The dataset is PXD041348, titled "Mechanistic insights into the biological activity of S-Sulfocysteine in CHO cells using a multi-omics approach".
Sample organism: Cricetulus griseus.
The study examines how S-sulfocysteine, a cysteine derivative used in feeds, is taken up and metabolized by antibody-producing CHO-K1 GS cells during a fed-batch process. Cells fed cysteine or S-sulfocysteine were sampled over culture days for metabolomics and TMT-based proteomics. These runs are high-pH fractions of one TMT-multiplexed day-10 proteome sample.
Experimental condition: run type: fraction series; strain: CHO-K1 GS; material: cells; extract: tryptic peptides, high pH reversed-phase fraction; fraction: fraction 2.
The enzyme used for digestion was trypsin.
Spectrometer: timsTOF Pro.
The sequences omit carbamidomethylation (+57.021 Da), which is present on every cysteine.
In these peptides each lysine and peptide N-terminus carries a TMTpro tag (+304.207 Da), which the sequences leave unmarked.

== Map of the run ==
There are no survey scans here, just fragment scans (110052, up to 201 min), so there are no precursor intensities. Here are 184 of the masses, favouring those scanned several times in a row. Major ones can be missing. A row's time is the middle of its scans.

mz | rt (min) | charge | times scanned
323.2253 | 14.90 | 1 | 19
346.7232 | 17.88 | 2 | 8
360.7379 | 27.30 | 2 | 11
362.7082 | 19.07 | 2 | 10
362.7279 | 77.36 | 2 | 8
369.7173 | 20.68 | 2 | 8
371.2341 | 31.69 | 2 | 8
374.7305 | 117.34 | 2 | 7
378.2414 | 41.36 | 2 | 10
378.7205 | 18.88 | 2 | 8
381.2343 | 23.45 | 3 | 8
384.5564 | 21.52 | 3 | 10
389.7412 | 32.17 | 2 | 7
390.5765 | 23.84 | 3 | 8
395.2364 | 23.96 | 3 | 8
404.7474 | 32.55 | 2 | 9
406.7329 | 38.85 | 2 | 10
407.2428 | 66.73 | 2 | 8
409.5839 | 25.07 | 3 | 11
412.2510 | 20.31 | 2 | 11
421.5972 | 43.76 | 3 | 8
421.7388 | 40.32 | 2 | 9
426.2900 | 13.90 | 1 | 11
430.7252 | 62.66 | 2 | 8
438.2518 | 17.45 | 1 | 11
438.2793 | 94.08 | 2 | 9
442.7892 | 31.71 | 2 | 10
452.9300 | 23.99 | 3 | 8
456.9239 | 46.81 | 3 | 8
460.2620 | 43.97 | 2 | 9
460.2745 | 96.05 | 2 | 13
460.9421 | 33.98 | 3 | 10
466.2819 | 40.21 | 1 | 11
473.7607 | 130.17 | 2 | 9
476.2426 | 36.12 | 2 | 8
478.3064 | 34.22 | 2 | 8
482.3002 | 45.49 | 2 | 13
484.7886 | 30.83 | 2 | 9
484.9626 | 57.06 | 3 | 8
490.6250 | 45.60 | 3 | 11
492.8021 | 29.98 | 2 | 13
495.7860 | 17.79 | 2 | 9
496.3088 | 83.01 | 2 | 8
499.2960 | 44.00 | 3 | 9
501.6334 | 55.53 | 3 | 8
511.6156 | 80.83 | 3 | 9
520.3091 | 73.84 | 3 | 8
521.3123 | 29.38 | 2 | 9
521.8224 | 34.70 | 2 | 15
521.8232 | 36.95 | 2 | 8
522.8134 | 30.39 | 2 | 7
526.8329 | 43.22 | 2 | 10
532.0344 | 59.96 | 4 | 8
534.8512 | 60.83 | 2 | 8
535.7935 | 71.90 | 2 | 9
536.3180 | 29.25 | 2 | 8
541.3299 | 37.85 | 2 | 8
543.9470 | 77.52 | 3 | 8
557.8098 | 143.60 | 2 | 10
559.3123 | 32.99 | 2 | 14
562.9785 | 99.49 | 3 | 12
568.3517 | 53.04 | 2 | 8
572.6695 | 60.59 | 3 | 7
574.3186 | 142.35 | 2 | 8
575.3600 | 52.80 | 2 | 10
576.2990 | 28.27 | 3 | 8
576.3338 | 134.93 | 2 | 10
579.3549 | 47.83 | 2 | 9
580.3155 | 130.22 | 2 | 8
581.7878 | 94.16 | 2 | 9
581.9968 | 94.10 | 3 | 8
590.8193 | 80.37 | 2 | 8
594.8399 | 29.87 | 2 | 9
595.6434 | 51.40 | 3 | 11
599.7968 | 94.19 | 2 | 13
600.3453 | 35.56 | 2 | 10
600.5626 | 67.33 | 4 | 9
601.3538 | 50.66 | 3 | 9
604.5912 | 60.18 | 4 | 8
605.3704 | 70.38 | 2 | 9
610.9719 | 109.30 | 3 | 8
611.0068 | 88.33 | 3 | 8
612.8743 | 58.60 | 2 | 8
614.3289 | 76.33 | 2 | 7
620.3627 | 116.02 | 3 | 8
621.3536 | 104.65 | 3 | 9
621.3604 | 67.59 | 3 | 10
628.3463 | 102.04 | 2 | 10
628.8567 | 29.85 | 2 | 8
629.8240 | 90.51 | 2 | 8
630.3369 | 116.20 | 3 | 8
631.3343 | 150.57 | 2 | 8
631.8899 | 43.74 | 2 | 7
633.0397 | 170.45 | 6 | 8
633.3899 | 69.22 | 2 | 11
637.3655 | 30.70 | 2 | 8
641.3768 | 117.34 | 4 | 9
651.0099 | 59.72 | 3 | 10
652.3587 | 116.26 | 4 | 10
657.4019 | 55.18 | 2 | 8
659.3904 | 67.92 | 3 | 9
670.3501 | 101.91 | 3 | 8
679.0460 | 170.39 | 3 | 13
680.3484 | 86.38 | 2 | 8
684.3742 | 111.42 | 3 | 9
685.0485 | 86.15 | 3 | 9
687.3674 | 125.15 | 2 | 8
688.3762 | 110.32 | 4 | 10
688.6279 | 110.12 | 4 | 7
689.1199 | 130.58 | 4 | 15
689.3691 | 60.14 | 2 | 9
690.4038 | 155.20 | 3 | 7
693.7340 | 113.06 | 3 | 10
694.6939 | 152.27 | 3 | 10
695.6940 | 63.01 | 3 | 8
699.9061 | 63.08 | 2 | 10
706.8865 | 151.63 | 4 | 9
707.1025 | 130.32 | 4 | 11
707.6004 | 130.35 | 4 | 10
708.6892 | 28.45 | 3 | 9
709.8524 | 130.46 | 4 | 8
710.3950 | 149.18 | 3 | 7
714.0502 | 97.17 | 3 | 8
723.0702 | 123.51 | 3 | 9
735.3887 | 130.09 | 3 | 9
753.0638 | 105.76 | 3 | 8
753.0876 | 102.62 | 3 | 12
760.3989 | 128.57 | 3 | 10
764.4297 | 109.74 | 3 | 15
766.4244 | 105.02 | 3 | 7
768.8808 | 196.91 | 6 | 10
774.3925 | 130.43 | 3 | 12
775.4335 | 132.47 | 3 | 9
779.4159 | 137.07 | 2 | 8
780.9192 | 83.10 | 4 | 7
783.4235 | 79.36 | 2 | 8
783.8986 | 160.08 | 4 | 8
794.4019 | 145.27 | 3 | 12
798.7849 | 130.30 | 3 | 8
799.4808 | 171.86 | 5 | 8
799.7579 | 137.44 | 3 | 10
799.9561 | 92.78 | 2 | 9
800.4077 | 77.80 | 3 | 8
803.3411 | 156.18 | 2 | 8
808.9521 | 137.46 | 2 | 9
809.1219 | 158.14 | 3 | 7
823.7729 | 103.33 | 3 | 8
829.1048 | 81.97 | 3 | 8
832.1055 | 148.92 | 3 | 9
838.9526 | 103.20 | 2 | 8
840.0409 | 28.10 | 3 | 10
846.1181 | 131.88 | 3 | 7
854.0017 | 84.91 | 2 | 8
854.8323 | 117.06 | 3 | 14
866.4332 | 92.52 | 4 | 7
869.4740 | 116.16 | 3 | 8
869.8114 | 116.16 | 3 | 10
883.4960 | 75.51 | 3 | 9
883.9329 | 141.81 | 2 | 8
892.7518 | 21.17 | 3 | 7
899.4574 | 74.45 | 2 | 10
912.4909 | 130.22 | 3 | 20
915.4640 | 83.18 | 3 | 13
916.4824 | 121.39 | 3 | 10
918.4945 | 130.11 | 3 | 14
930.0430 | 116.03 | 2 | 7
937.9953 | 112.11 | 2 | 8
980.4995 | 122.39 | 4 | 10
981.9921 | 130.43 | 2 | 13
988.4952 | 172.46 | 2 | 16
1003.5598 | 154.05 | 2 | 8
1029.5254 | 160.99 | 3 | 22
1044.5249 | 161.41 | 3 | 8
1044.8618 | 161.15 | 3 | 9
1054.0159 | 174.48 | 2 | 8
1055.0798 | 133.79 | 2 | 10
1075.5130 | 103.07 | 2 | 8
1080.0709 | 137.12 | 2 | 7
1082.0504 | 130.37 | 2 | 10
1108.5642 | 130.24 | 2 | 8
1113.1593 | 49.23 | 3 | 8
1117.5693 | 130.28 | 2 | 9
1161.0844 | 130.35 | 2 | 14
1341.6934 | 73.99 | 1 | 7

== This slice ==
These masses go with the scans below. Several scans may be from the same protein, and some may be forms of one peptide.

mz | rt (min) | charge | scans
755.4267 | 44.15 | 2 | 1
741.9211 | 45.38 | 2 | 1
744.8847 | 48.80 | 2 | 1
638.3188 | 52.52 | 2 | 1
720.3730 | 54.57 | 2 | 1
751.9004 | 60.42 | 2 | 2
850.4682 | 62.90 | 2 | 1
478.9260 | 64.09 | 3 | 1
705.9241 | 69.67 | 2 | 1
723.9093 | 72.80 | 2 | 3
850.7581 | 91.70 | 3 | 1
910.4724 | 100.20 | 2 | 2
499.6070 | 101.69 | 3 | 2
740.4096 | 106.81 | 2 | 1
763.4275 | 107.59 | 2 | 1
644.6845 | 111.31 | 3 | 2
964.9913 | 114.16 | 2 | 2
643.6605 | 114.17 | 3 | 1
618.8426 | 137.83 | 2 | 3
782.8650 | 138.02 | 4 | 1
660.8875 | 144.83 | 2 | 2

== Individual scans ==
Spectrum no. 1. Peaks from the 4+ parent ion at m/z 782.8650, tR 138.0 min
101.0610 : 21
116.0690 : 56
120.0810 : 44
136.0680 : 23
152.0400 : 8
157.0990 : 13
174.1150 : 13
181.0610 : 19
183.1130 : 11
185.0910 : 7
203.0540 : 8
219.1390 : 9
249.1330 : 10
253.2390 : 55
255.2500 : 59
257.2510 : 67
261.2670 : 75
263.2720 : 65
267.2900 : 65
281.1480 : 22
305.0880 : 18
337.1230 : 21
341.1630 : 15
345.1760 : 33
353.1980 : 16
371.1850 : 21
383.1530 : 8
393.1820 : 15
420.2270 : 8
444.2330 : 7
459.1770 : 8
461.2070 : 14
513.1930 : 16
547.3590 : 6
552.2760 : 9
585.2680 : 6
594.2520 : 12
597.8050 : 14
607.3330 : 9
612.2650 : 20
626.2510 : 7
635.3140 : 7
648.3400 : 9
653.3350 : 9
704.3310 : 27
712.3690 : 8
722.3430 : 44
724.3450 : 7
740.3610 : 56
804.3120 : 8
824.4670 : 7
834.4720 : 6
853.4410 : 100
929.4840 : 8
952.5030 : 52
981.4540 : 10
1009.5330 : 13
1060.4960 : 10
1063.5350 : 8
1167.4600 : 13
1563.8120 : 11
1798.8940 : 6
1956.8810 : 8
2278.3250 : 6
Matches:
- CSTSLVGQGFVPDGDQVLCQGCSQAGP	90%
Protein: Four and a half LIM domains protein 3 (Fhl3, A0A8C2N326)
Fragment assignments: y1 116.0690; imm(F) 120.0810; internal-PDGDQ 513.1930; b2 552.2760; internal-PDGDQV 612.2650; b3-H2O 635.3140; b3 653.3350; b4-H2O 722.3430; b4 740.3610; b5 853.4410; b6 952.5030; b7 1009.5330

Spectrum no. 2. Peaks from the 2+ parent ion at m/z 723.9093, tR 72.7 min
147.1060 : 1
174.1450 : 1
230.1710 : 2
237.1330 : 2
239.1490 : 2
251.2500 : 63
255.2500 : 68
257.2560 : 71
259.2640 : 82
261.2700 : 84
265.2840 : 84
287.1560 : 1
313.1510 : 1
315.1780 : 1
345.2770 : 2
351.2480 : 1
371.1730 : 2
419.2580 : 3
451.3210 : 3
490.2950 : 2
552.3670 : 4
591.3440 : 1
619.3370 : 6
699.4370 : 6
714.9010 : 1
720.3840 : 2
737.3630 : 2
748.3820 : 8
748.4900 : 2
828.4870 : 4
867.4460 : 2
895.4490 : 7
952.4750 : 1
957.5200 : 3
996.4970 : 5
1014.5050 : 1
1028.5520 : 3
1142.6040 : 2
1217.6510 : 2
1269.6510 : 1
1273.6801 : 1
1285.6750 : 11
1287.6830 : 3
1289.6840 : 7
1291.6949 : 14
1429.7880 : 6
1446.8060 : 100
Matches:
- NAEEFTK	90%
Protein: E2 ubiquitin-conjugating enzyme (Ube2l3, A0A061I4L2)
Fragment assignments: b1 419.2580; y1 451.3210; b2 490.2950; y2 552.3670; a3 591.3440; b3 619.3370; y3 699.4370; precursor-H2O^2+ 714.9010; a4 720.3840; b4 748.3820; y4 828.4870; b5 895.4490; y5 957.5200; b6 996.4970; y6 1028.5520; precursor 1446.8060

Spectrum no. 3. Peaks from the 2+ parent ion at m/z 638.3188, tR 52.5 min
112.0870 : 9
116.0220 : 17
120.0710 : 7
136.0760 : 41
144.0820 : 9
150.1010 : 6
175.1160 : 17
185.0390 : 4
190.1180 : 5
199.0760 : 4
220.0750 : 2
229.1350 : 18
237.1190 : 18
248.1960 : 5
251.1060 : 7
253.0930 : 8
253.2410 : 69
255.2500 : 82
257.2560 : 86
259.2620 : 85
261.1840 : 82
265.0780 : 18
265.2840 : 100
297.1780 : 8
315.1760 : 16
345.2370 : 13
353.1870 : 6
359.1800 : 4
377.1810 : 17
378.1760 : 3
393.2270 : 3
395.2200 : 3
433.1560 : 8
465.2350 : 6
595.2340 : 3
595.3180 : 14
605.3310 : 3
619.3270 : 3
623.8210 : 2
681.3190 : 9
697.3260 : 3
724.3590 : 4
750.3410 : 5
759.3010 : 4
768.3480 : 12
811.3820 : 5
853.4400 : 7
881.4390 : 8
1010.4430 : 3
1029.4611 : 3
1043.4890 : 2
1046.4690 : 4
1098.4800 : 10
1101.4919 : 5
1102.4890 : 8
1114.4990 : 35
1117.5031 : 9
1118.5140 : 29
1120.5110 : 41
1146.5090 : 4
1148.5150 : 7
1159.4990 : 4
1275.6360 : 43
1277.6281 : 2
Matches:
- CSESLYGR	90%
Protein: Four and a half LIM domains protein 3 (Fhl3, A0A8C2N326)
Fragment assignments: imm(R-NH3) 112.0870; imm(Y) 136.0760; y1 175.1160; y3-NH3 378.1760; y5 595.3180; b3 681.3190; y6 724.3590; b4-H2O 750.3410; b4 768.3480; y7 811.3820; a5 853.4400; b5 881.4390

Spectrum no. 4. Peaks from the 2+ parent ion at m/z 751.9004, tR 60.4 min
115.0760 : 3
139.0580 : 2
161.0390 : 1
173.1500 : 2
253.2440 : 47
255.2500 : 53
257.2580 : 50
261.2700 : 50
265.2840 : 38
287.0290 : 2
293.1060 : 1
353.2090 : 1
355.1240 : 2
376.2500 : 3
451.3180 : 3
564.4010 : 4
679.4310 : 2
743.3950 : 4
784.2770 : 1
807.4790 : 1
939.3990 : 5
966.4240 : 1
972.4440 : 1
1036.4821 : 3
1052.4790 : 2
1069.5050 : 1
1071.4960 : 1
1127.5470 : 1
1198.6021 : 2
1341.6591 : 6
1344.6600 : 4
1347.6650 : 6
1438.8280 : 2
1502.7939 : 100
Matches:
- ACCQDIK	90%
Protein: pre-rRNA processing protein FTSJ3 (Ftsj3, G3HCU9)
Fragment assignments: b1 376.2500; y1 451.3180; y2 564.4010; y3 679.4310; y4 807.4790; b5 939.3990; b6 1052.4790; y6 1127.5470; precursor 1502.7939

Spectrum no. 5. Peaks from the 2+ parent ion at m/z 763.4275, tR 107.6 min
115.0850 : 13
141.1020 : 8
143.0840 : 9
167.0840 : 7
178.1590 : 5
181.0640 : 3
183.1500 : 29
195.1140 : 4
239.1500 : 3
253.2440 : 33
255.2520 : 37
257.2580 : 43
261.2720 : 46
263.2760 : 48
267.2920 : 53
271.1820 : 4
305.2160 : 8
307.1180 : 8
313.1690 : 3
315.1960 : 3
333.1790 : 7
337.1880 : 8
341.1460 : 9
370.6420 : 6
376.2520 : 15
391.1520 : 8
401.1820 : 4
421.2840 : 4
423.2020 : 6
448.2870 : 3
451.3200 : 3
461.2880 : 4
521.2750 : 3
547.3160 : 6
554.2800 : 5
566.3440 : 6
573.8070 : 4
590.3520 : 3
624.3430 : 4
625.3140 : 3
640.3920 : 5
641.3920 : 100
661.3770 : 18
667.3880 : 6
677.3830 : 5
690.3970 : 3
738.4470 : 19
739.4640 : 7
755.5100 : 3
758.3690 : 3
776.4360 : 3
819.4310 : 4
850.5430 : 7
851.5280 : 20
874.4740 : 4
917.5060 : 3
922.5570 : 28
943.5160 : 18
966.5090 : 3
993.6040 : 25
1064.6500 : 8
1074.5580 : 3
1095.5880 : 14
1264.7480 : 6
Matches:
- APPAPLAAAEVTN	99%
Protein: Inner nuclear membrane protein Man1 (Lemd3, A0A9J7F616)
Fragment assignments: tag ion 305.2160; y3 333.1790; b1 376.2520; b4 641.3920; b5 738.4470; b6 851.5280; b7 922.5570; b8 993.6040; b9 1064.6500

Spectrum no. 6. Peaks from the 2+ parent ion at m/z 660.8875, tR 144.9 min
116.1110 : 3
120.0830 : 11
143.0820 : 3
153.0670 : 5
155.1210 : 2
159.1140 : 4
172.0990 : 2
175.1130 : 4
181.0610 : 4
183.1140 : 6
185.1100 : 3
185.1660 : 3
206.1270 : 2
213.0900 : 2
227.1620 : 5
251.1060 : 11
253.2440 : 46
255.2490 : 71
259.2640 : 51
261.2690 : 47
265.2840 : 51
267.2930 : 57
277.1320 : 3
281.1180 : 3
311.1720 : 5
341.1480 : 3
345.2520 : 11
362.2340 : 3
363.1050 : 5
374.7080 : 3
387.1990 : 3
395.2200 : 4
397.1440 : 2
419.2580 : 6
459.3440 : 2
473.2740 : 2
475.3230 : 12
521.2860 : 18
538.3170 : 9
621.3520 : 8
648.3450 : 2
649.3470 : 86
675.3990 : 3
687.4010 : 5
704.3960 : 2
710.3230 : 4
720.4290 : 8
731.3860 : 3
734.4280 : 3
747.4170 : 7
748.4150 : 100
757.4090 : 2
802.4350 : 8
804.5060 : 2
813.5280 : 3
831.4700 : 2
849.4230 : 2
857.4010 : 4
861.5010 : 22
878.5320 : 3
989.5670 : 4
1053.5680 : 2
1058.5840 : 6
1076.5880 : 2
Matches:
- TDQVIQSLI	95%
Protein: E2 ubiquitin-conjugating enzyme (Ube2l3, A0A061I4L2)
Fragment assignments: b2 521.2860; a3 621.3520; b3 649.3470; b4-NH3 731.3860; b4 748.4150; b5 861.5010; b6 989.5670; b7-H2O 1058.5840; b7 1076.5880

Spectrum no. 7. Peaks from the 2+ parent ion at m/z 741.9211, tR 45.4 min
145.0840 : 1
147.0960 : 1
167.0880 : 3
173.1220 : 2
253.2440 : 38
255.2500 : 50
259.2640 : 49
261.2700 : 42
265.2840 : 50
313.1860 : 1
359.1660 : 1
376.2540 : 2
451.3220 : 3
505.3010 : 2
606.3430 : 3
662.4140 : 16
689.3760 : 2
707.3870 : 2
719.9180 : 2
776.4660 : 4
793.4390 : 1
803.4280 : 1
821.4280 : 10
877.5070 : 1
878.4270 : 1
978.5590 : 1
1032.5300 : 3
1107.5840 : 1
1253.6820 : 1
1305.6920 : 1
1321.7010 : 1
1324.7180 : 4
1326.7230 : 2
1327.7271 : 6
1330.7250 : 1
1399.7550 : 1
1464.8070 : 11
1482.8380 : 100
Matches:
- AETTNPNK	90%
Protein: Apoptosis-associated speck-like protein containing a CARD (LOC100757158, A0A061IB78)
Fragment assignments: b1 376.2540; y1 451.3220; b2 505.3010; b3 606.3430; y3 662.4140; b4-H2O 689.3760; b4 707.3870; y4 776.4660; a5 793.4390; b5-H2O 803.4280; b5 821.4280; y5 877.5070; y6 978.5590; b7 1032.5300; y7 1107.5840; precursor 1482.8380

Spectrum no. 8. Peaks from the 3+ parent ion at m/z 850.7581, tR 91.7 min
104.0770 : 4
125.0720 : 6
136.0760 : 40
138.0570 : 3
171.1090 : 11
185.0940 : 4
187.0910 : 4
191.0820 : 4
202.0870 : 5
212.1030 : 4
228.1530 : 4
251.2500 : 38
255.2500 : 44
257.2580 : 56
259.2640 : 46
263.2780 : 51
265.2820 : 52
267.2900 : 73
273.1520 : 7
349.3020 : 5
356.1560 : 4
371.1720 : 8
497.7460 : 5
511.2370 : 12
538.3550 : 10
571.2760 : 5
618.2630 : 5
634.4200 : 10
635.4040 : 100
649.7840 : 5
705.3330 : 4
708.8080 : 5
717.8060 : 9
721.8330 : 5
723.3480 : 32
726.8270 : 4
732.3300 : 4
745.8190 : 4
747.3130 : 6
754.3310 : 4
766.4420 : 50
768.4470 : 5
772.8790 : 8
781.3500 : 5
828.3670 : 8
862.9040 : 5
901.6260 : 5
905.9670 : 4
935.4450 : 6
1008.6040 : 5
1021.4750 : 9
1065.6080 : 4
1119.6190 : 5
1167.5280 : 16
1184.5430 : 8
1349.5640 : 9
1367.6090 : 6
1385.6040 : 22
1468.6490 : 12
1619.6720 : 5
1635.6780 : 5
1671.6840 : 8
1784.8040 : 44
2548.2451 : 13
Matches:
- ESSDPNSYNSTGQLMPSK	90%
Protein: Proteinase-activated receptor 1 (F2r, A0A8C2QJ57)
Fragment assignments: imm(Y) 136.0760; y2 538.3550; y3 635.4040; b4-H2O 705.3330; b4 723.3480; y4 766.4420; y14-NH3^2+ 905.9670; b7 1021.4750; b8-NH3 1167.5280; b8 1184.5430; b10-H2O 1367.6090; b10 1385.6040; b11-H2O 1468.6490; b14 1784.8040

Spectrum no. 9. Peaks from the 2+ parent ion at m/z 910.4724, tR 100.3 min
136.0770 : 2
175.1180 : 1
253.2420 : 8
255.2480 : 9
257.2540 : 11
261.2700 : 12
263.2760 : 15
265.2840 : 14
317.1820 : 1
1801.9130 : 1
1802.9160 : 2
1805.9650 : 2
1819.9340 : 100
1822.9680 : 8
Matches:
- DSVMQQNLVYYR	60%
Protein: Endoplasmic reticulum protein SC65 (A0A8C2LJZ2), if the peptide is right
Fragment assignments: imm(Y) 136.0770; y1 175.1180; precursor 1819.9340

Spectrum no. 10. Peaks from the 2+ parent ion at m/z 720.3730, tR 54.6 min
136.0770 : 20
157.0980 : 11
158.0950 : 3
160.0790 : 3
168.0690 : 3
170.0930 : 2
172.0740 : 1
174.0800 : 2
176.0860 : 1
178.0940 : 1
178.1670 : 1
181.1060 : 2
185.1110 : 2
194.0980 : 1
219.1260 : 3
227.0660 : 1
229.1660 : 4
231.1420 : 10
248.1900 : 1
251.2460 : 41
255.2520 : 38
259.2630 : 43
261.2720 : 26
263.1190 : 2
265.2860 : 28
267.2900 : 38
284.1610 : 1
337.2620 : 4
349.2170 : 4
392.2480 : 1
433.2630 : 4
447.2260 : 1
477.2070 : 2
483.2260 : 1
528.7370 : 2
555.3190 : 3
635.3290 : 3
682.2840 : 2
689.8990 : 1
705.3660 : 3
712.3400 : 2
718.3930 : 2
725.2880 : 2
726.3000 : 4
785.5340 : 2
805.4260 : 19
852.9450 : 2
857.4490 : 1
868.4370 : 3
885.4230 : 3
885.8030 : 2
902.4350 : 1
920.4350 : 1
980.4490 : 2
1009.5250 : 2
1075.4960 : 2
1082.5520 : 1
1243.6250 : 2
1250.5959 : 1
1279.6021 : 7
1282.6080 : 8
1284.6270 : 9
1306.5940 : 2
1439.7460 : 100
Matches:
- SQDSYPVSPR	55%
Protein: RAN binding protein 9 (A0A8C2M4L4), if the peptide is right
Fragment assignments: imm(Y) 136.0770; y1-NH3 158.0950; b1 392.2480; y5 555.3190; b3 635.3290; y6 718.3930; y7 805.4260; b5 885.4230; y8-H2O 902.4350; y8 920.4350; precursor 1439.7460

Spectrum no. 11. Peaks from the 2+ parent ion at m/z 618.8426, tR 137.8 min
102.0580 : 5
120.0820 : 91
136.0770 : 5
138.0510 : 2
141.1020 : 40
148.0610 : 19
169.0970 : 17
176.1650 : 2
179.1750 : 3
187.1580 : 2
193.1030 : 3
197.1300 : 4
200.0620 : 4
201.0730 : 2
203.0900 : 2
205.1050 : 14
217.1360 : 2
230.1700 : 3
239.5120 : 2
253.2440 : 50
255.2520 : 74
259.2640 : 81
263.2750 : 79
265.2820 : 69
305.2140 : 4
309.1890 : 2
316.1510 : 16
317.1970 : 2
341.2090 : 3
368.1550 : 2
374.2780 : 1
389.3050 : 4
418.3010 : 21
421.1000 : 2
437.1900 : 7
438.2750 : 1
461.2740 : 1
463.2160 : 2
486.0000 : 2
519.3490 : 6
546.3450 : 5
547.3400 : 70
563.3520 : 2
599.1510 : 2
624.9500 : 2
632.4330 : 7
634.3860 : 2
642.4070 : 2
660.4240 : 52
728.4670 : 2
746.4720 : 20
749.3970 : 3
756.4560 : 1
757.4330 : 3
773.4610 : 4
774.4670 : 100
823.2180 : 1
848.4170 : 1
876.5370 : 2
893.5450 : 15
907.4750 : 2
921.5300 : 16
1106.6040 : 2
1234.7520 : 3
Matches:
- IEINFPAE	98%
Protein: E2 ubiquitin-conjugating enzyme (Ube2l3, A0A061I4L2)
Fragment assignments: imm(F) 120.0820; internal-PA-CO 141.1020; y1 148.0610; internal-PA 169.0970; tag ion 305.2140; y3 316.1510; b1 418.3010; y4 463.2160; a2 519.3490; b2 547.3400; a3 632.4330; b3-H2O 642.4070; b3 660.4240; a4 746.4720; b4-H2O 756.4560; b4-NH3 757.4330; b4 774.4670; a5 893.5450; b5 921.5300

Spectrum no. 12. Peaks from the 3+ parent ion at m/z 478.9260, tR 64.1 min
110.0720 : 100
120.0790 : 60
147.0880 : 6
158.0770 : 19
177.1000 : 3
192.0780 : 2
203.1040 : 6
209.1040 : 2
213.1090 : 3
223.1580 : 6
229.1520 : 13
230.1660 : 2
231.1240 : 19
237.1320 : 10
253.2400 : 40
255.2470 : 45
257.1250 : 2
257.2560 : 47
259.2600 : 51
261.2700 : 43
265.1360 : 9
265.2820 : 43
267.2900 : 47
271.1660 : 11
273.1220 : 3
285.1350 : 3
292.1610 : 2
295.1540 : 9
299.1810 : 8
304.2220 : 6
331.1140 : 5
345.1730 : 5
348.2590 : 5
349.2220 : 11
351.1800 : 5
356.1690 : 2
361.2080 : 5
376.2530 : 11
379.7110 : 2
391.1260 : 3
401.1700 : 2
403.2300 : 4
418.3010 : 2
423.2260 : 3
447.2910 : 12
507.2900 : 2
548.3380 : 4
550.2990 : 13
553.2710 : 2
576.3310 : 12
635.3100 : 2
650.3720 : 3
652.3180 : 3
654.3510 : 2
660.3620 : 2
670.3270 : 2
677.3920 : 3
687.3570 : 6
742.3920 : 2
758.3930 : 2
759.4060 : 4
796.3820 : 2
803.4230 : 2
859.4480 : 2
Matches:
- AAETAHFIDR	99%
Protein: Apoptosis-associated speck-like protein containing a CARD (LOC100757158, A0A061IB78)
Fragment assignments: imm(H) 110.0720; imm(F) 120.0790; y2-NH3 273.1220; a1 348.2590; internal-AHF 356.1690; b1 376.2530; y3 403.2300; b2 447.2910; a3 548.3380; y4 550.2990; b3 576.3310; y5-NH3 670.3270; b4 677.3920; y5 687.3570; y6 758.3930; y7 859.4480

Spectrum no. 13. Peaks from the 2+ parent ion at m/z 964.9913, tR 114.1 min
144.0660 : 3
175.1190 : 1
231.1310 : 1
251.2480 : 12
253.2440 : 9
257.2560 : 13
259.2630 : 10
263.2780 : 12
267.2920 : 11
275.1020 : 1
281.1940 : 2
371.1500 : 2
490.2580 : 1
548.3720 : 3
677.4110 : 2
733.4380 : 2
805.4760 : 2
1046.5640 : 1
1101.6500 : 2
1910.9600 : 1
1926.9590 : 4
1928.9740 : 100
Matches:
- QFIEMVNGTDSEVR	60%
Protein: RAN binding protein 9 (A0A8C2M4L4), if the peptide is right
Fragment assignments: y1 175.1190; y4 490.2580; precursor 1928.9740

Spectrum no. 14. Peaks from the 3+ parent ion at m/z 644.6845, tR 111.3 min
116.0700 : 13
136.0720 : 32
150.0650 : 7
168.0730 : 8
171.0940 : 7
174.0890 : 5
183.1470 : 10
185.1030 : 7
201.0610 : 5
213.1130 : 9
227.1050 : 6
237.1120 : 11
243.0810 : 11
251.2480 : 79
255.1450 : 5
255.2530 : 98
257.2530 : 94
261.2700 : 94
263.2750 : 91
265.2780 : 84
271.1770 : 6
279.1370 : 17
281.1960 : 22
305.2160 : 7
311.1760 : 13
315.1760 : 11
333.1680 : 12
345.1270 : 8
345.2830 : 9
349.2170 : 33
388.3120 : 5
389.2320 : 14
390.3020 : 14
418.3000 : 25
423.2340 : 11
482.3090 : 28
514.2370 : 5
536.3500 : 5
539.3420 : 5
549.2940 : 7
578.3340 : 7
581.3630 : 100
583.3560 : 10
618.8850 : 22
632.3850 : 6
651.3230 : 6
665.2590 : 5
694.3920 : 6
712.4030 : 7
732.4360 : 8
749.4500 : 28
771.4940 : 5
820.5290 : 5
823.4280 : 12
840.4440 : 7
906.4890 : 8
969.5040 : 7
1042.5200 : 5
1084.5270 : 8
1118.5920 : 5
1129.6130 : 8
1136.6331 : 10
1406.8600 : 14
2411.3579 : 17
Matches:
- LYPAVDEQETPLPR	99%
Protein: RAN binding protein 9 (A0A8C2M4L4)
Fragment assignments: y2-NH3 255.1450; tag ion 305.2160; a1 390.3020; b1 418.3000; y4 482.3090; b2 581.3630; y5 583.3560; y6-H2O 694.3920; y6 712.4030; b4 749.4500; y7-NH3 823.4280; y7 840.4440; y8 969.5040; y9 1084.5270

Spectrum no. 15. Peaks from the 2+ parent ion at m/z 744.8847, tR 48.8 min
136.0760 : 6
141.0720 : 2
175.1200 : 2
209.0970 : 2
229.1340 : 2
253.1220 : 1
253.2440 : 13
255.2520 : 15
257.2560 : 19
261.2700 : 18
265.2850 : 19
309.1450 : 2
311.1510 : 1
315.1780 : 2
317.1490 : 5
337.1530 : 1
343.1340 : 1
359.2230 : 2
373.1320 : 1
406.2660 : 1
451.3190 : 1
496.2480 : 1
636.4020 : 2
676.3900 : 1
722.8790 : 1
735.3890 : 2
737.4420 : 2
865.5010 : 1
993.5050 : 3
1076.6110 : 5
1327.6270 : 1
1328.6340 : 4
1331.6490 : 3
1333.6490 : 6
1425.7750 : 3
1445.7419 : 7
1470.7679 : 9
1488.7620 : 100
Matches:
- TGNVTSEGTYR	90%
Protein: Peroxisomal acyl-coenzyme A oxidase 3 (Acox3, A0A9J7EZI5)
Fragment assignments: imm(Y) 136.0760; y1 175.1200; b1 406.2660; y4 496.2480; b4 676.3900; b7 993.5050

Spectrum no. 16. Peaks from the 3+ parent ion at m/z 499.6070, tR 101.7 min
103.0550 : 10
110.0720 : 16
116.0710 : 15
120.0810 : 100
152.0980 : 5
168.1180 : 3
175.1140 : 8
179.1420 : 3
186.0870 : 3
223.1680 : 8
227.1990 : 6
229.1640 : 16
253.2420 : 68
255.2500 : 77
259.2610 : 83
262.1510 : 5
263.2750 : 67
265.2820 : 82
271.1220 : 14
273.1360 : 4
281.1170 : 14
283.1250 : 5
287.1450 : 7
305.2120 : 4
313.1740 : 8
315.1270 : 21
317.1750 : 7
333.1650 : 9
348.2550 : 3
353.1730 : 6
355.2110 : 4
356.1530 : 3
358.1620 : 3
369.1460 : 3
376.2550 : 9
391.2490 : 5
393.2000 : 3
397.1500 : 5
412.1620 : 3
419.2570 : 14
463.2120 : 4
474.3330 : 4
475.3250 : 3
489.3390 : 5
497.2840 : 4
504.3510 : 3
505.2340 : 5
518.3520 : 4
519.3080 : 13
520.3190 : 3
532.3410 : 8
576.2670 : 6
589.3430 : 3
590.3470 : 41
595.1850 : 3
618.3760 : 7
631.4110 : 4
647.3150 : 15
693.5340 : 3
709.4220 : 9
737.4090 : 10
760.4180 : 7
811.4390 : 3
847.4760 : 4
Matches:
- AVDFLAANESR	99%
Protein: Inner nuclear membrane protein Man1 (Lemd3, A0A9J7F616)
Fragment assignments: imm(F) 120.0810; y2 262.1510; tag ion 305.2120; a1 348.2550; b1 376.2550; b2 475.3250; y4 505.2340; y5 576.2670; b3 590.3470; y6 647.3150; a4 709.4220; b4 737.4090

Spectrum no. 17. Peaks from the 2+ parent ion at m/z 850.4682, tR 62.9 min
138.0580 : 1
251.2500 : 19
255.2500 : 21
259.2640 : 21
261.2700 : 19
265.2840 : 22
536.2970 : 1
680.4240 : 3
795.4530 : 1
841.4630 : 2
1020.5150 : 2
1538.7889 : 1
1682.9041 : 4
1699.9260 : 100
Matches:
- ACQQLDTQK	90%
Protein: G patch domain-containing protein 11 (Gpatch11, A0A9J7JUY2)
Fragment assignments: y3 680.4240; y4 795.4530; precursor-H2O^2+ 841.4630; b6 1020.5150; precursor 1699.9260

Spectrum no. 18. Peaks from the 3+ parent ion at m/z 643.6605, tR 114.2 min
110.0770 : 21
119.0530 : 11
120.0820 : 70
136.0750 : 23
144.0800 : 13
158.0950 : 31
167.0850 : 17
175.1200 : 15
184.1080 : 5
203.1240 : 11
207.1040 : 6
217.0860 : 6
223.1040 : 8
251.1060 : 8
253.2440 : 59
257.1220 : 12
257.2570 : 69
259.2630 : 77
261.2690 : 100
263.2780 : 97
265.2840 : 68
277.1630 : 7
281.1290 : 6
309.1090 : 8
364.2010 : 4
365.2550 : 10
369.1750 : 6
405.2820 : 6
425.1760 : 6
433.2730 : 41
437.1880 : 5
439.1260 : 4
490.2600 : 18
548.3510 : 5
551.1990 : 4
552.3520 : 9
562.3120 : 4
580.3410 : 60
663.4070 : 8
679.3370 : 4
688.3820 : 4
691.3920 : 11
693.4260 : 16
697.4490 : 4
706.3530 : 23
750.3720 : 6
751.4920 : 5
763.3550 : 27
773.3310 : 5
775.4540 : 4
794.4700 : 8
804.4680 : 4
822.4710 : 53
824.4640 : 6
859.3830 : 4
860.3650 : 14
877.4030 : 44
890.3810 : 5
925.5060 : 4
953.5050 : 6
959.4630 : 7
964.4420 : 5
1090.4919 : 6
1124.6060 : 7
Matches:
- QFIEMVNGTDSEVR	99%
Protein: RAN binding protein 9 (A0A8C2M4L4)
Fragment assignments: imm(F) 120.0820; y1-NH3 158.0950; y1 175.1200; a1 405.2820; b1 433.2730; y4 490.2600; a2 552.3520; b2 580.3410; b3 693.4260; y7 763.3550; a4 794.4700; b4-H2O 804.4680; b4 822.4710; y8-H2O 859.3830; y8-NH3 860.3650; y8 877.4030; b5 953.5050; y10-NH3 1090.4919

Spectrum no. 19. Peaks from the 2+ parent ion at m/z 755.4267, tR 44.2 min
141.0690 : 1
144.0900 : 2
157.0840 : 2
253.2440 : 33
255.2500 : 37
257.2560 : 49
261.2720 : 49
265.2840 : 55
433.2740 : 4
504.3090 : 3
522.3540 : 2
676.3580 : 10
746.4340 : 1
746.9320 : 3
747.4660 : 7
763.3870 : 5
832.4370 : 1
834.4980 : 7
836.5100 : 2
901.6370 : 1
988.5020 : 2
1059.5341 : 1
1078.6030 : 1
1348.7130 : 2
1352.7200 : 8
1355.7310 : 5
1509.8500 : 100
Matches:
- QAGDSPQAK	90%
Protein: Epidermal growth factor receptor kinase substrate 8-like protein 2 (H671_3g9407, A0A061I978)
Fragment assignments: b1 433.2740; b2 504.3090; y2 522.3540; b4 676.3580; y4 747.4660; b5 763.3870; y5 834.4980; b7 988.5020; b8 1059.5341; precursor 1509.8500

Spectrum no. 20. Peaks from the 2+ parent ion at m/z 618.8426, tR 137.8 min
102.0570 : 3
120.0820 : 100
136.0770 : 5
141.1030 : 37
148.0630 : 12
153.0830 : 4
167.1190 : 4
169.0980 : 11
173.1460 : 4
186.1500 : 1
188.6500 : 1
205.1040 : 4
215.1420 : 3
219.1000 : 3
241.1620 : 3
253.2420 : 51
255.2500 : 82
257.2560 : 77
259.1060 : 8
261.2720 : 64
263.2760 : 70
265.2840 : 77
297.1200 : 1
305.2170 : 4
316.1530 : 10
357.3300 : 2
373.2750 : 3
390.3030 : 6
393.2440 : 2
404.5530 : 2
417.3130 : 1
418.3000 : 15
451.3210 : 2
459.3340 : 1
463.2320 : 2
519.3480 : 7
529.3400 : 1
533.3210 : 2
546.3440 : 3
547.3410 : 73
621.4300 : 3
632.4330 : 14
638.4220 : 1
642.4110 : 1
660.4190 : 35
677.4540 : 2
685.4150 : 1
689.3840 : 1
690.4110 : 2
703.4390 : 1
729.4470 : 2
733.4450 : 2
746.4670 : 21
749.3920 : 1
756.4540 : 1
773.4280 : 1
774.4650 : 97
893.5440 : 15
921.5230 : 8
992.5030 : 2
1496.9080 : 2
The same precursor as scan 11 and at about the same time. The peaks in common include that scan's b1, b2, b3, b4, b5, y1 and y3.
Matches:
- IEINFPAE	99%
Protein: E2 ubiquitin-conjugating enzyme (Ube2l3, A0A061I4L2)
Fragment assignments: imm(F) 120.0820; y1 148.0630; y2 219.1000; tag ion 305.2170; y3 316.1530; a1 390.3030; b1 418.3000; a2 519.3480; b2-H2O 529.3400; b2 547.3410; a3 632.4330; b3-H2O 642.4110; b3 660.4190; b4-H2O 756.4540; b4 774.4650; a5 893.5440; b5 921.5230

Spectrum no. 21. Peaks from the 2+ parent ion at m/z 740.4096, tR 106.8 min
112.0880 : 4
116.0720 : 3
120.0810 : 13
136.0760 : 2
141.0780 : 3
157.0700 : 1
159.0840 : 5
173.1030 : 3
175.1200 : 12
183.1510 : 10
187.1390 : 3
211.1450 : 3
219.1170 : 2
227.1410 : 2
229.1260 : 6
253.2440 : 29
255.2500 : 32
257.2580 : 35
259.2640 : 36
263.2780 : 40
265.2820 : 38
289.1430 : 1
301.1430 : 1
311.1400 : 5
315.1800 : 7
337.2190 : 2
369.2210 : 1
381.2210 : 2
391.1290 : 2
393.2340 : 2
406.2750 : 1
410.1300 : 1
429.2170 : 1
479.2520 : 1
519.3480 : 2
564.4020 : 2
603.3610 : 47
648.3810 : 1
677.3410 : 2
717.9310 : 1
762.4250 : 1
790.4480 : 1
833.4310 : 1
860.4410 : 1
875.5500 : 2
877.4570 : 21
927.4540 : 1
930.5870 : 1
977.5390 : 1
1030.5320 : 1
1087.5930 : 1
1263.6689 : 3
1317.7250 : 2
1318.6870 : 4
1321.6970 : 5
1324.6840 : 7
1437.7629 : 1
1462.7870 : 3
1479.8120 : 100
Matches:
- TLENDPLFAR	99%
Protein: Peroxisomal acyl-coenzyme A oxidase 3 (Acox3, A0A9J7EZI5)
Fragment assignments: imm(R-NH3) 112.0880; imm(F) 120.0810; y1 175.1200; y2-NH3 229.1260; b2 519.3480; y5 603.3610; b3 648.3810; b4 762.4250; b5-NH3 860.4410; b5 877.4570; b7 1087.5930; precursor 1479.8120

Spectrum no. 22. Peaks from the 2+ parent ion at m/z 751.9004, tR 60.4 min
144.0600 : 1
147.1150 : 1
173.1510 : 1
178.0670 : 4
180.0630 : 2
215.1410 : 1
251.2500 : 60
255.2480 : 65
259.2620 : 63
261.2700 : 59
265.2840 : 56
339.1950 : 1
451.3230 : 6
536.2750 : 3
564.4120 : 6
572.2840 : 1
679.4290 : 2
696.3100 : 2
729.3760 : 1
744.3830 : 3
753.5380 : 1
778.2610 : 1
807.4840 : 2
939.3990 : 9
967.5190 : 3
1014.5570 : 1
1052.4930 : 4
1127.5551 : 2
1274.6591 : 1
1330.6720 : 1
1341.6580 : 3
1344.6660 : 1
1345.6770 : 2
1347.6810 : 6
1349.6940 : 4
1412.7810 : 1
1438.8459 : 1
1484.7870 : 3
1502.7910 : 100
The same precursor as scan 4 and at about the same time. Recurring here: that scan's b5, b6, y1, y2, y3, y4 and y6.
Matches:
- ACCQDIK	90%
Protein: pre-rRNA processing protein FTSJ3 (Ftsj3, G3HCU9)
Fragment assignments: y1 451.3230; b2 536.2750; y2 564.4120; y3 679.4290; b3 696.3100; y4 807.4840; b5 939.3990; y5 967.5190; b6 1052.4930; y6 1127.5551; precursor 1502.7910

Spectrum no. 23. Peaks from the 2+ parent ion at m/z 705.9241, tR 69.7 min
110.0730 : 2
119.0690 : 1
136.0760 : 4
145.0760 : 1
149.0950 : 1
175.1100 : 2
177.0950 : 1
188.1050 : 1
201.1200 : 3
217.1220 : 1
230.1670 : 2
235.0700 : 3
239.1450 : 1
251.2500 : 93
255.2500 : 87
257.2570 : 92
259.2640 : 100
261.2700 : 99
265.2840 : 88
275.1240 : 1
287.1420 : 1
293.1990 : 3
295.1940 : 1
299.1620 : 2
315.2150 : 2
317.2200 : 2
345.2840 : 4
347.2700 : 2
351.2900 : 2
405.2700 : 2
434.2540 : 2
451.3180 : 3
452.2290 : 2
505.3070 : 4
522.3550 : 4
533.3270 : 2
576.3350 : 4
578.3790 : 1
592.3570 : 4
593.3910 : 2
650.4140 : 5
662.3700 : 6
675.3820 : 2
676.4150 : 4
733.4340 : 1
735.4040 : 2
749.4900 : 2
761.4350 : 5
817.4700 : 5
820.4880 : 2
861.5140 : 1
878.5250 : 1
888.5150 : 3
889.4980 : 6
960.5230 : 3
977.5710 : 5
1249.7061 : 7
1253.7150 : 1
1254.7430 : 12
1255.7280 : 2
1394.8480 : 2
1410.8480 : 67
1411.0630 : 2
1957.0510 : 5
Matches:
- EVEVQAK	90%
Protein: pre-rRNA processing protein FTSJ3 (Ftsj3, G3HCU9)
Fragment assignments: b1 434.2540; y1 451.3180; y2 522.3550; b2 533.3270; y3 650.4140; b3 662.3700; y4 749.4900; b4 761.4350; y5-NH3 861.5140; y5 878.5250; b5 889.4980; b6 960.5230; precursor 1410.8480

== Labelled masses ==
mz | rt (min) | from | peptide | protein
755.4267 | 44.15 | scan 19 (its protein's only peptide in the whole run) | QAGDSPQAK | Epidermal growth factor receptor kinase substrate 8-like protein 2 (A0A061I978) (rests on one peptide)
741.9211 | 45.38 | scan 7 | AETTNPNK | Apoptosis-associated speck-like protein containing a CARD (A0A061IB78)
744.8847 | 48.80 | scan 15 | TGNVTSEGTYR | Acox3
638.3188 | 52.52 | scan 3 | CSESLYGR | Fhl3
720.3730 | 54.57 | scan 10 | SQDSYPVSPR (uncertain) | RAN binding protein 9 (A0A8C2M4L4), if the peptide is right
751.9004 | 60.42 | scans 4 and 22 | ACCQDIK | Ftsj3
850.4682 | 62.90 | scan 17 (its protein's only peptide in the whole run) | ACQQLDTQK | Gpatch11 (rests on one peptide)
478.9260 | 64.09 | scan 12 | AAETAHFIDR | Apoptosis-associated speck-like protein containing a CARD (A0A061IB78)
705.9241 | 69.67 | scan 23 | EVEVQAK | Ftsj3
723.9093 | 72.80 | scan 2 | NAEEFTK | Ube2l3
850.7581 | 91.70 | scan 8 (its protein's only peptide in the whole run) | ESSDPNSYNSTGQLMPSK | F2r (rests on one peptide)
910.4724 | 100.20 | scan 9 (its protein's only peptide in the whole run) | DSVMQQNLVYYR (uncertain) | Endoplasmic reticulum protein SC65 (A0A8C2LJZ2), if the peptide is right (rests on one peptide)
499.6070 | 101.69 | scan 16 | AVDFLAANESR | Lemd3
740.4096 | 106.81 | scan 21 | TLENDPLFAR | Acox3
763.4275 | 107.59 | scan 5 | APPAPLAAAEVTN | Lemd3
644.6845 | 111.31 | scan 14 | LYPAVDEQETPLPR | RAN binding protein 9 (A0A8C2M4L4)
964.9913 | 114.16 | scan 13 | QFIEMVNGTDSEVR (uncertain) | RAN binding protein 9 (A0A8C2M4L4), if the peptide is right
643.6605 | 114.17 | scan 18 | QFIEMVNGTDSEVR | RAN binding protein 9 (A0A8C2M4L4)
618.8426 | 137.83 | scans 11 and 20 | IEINFPAE | Ube2l3
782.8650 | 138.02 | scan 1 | CSTSLVGQGFVPDGDQVLCQGCSQAGP | Fhl3
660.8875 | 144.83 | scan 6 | TDQVIQSLI | Ube2l3

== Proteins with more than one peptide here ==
- Scans 1 and 3: 2 peptides of Four and a half LIM domains protein 3 (Fhl3, A0A8C2N326). These scans cover residues 10-17 and 288-314 of its 314 residues.
- Scans 2, 6, 11 and 20: 3 peptides of E2 ubiquitin-conjugating enzyme (Ube2l3, A0A061I4L2). These scans cover residues 53-60, 101-109 and 139-145 of its 154 residues.
- Scans 4, 22 and 23: 2 peptides of pre-rRNA processing protein FTSJ3 (Ftsj3, G3HCU9). These scans cover residues 219-225 and 292-298 of its 830 residues.
- Scans 5 and 16: 2 peptides of Inner nuclear membrane protein Man1 (Lemd3, A0A9J7F616). These scans cover residues 194-206 and 753-763 of its 945 residues.
- Scans 7 and 12: 2 peptides of Apoptosis-associated speck-like protein containing a CARD (LOC100757158, A0A061IB78). These scans cover residues 105-114 and 148-155 of its 192 residues.
- Scans 14 and 18: 2 peptides of RAN binding protein 9 (A0A8C2M4L4). These scans cover residues 144-157 and 443-456 of its 723 residues. Scans 10 and 13 may belong here too.
- Scans 15 and 21: 2 peptides of Peroxisomal acyl-coenzyme A oxidase 3 (Acox3, A0A9J7EZI5). These scans cover residues 156-165 and 379-389 of its 802 residues.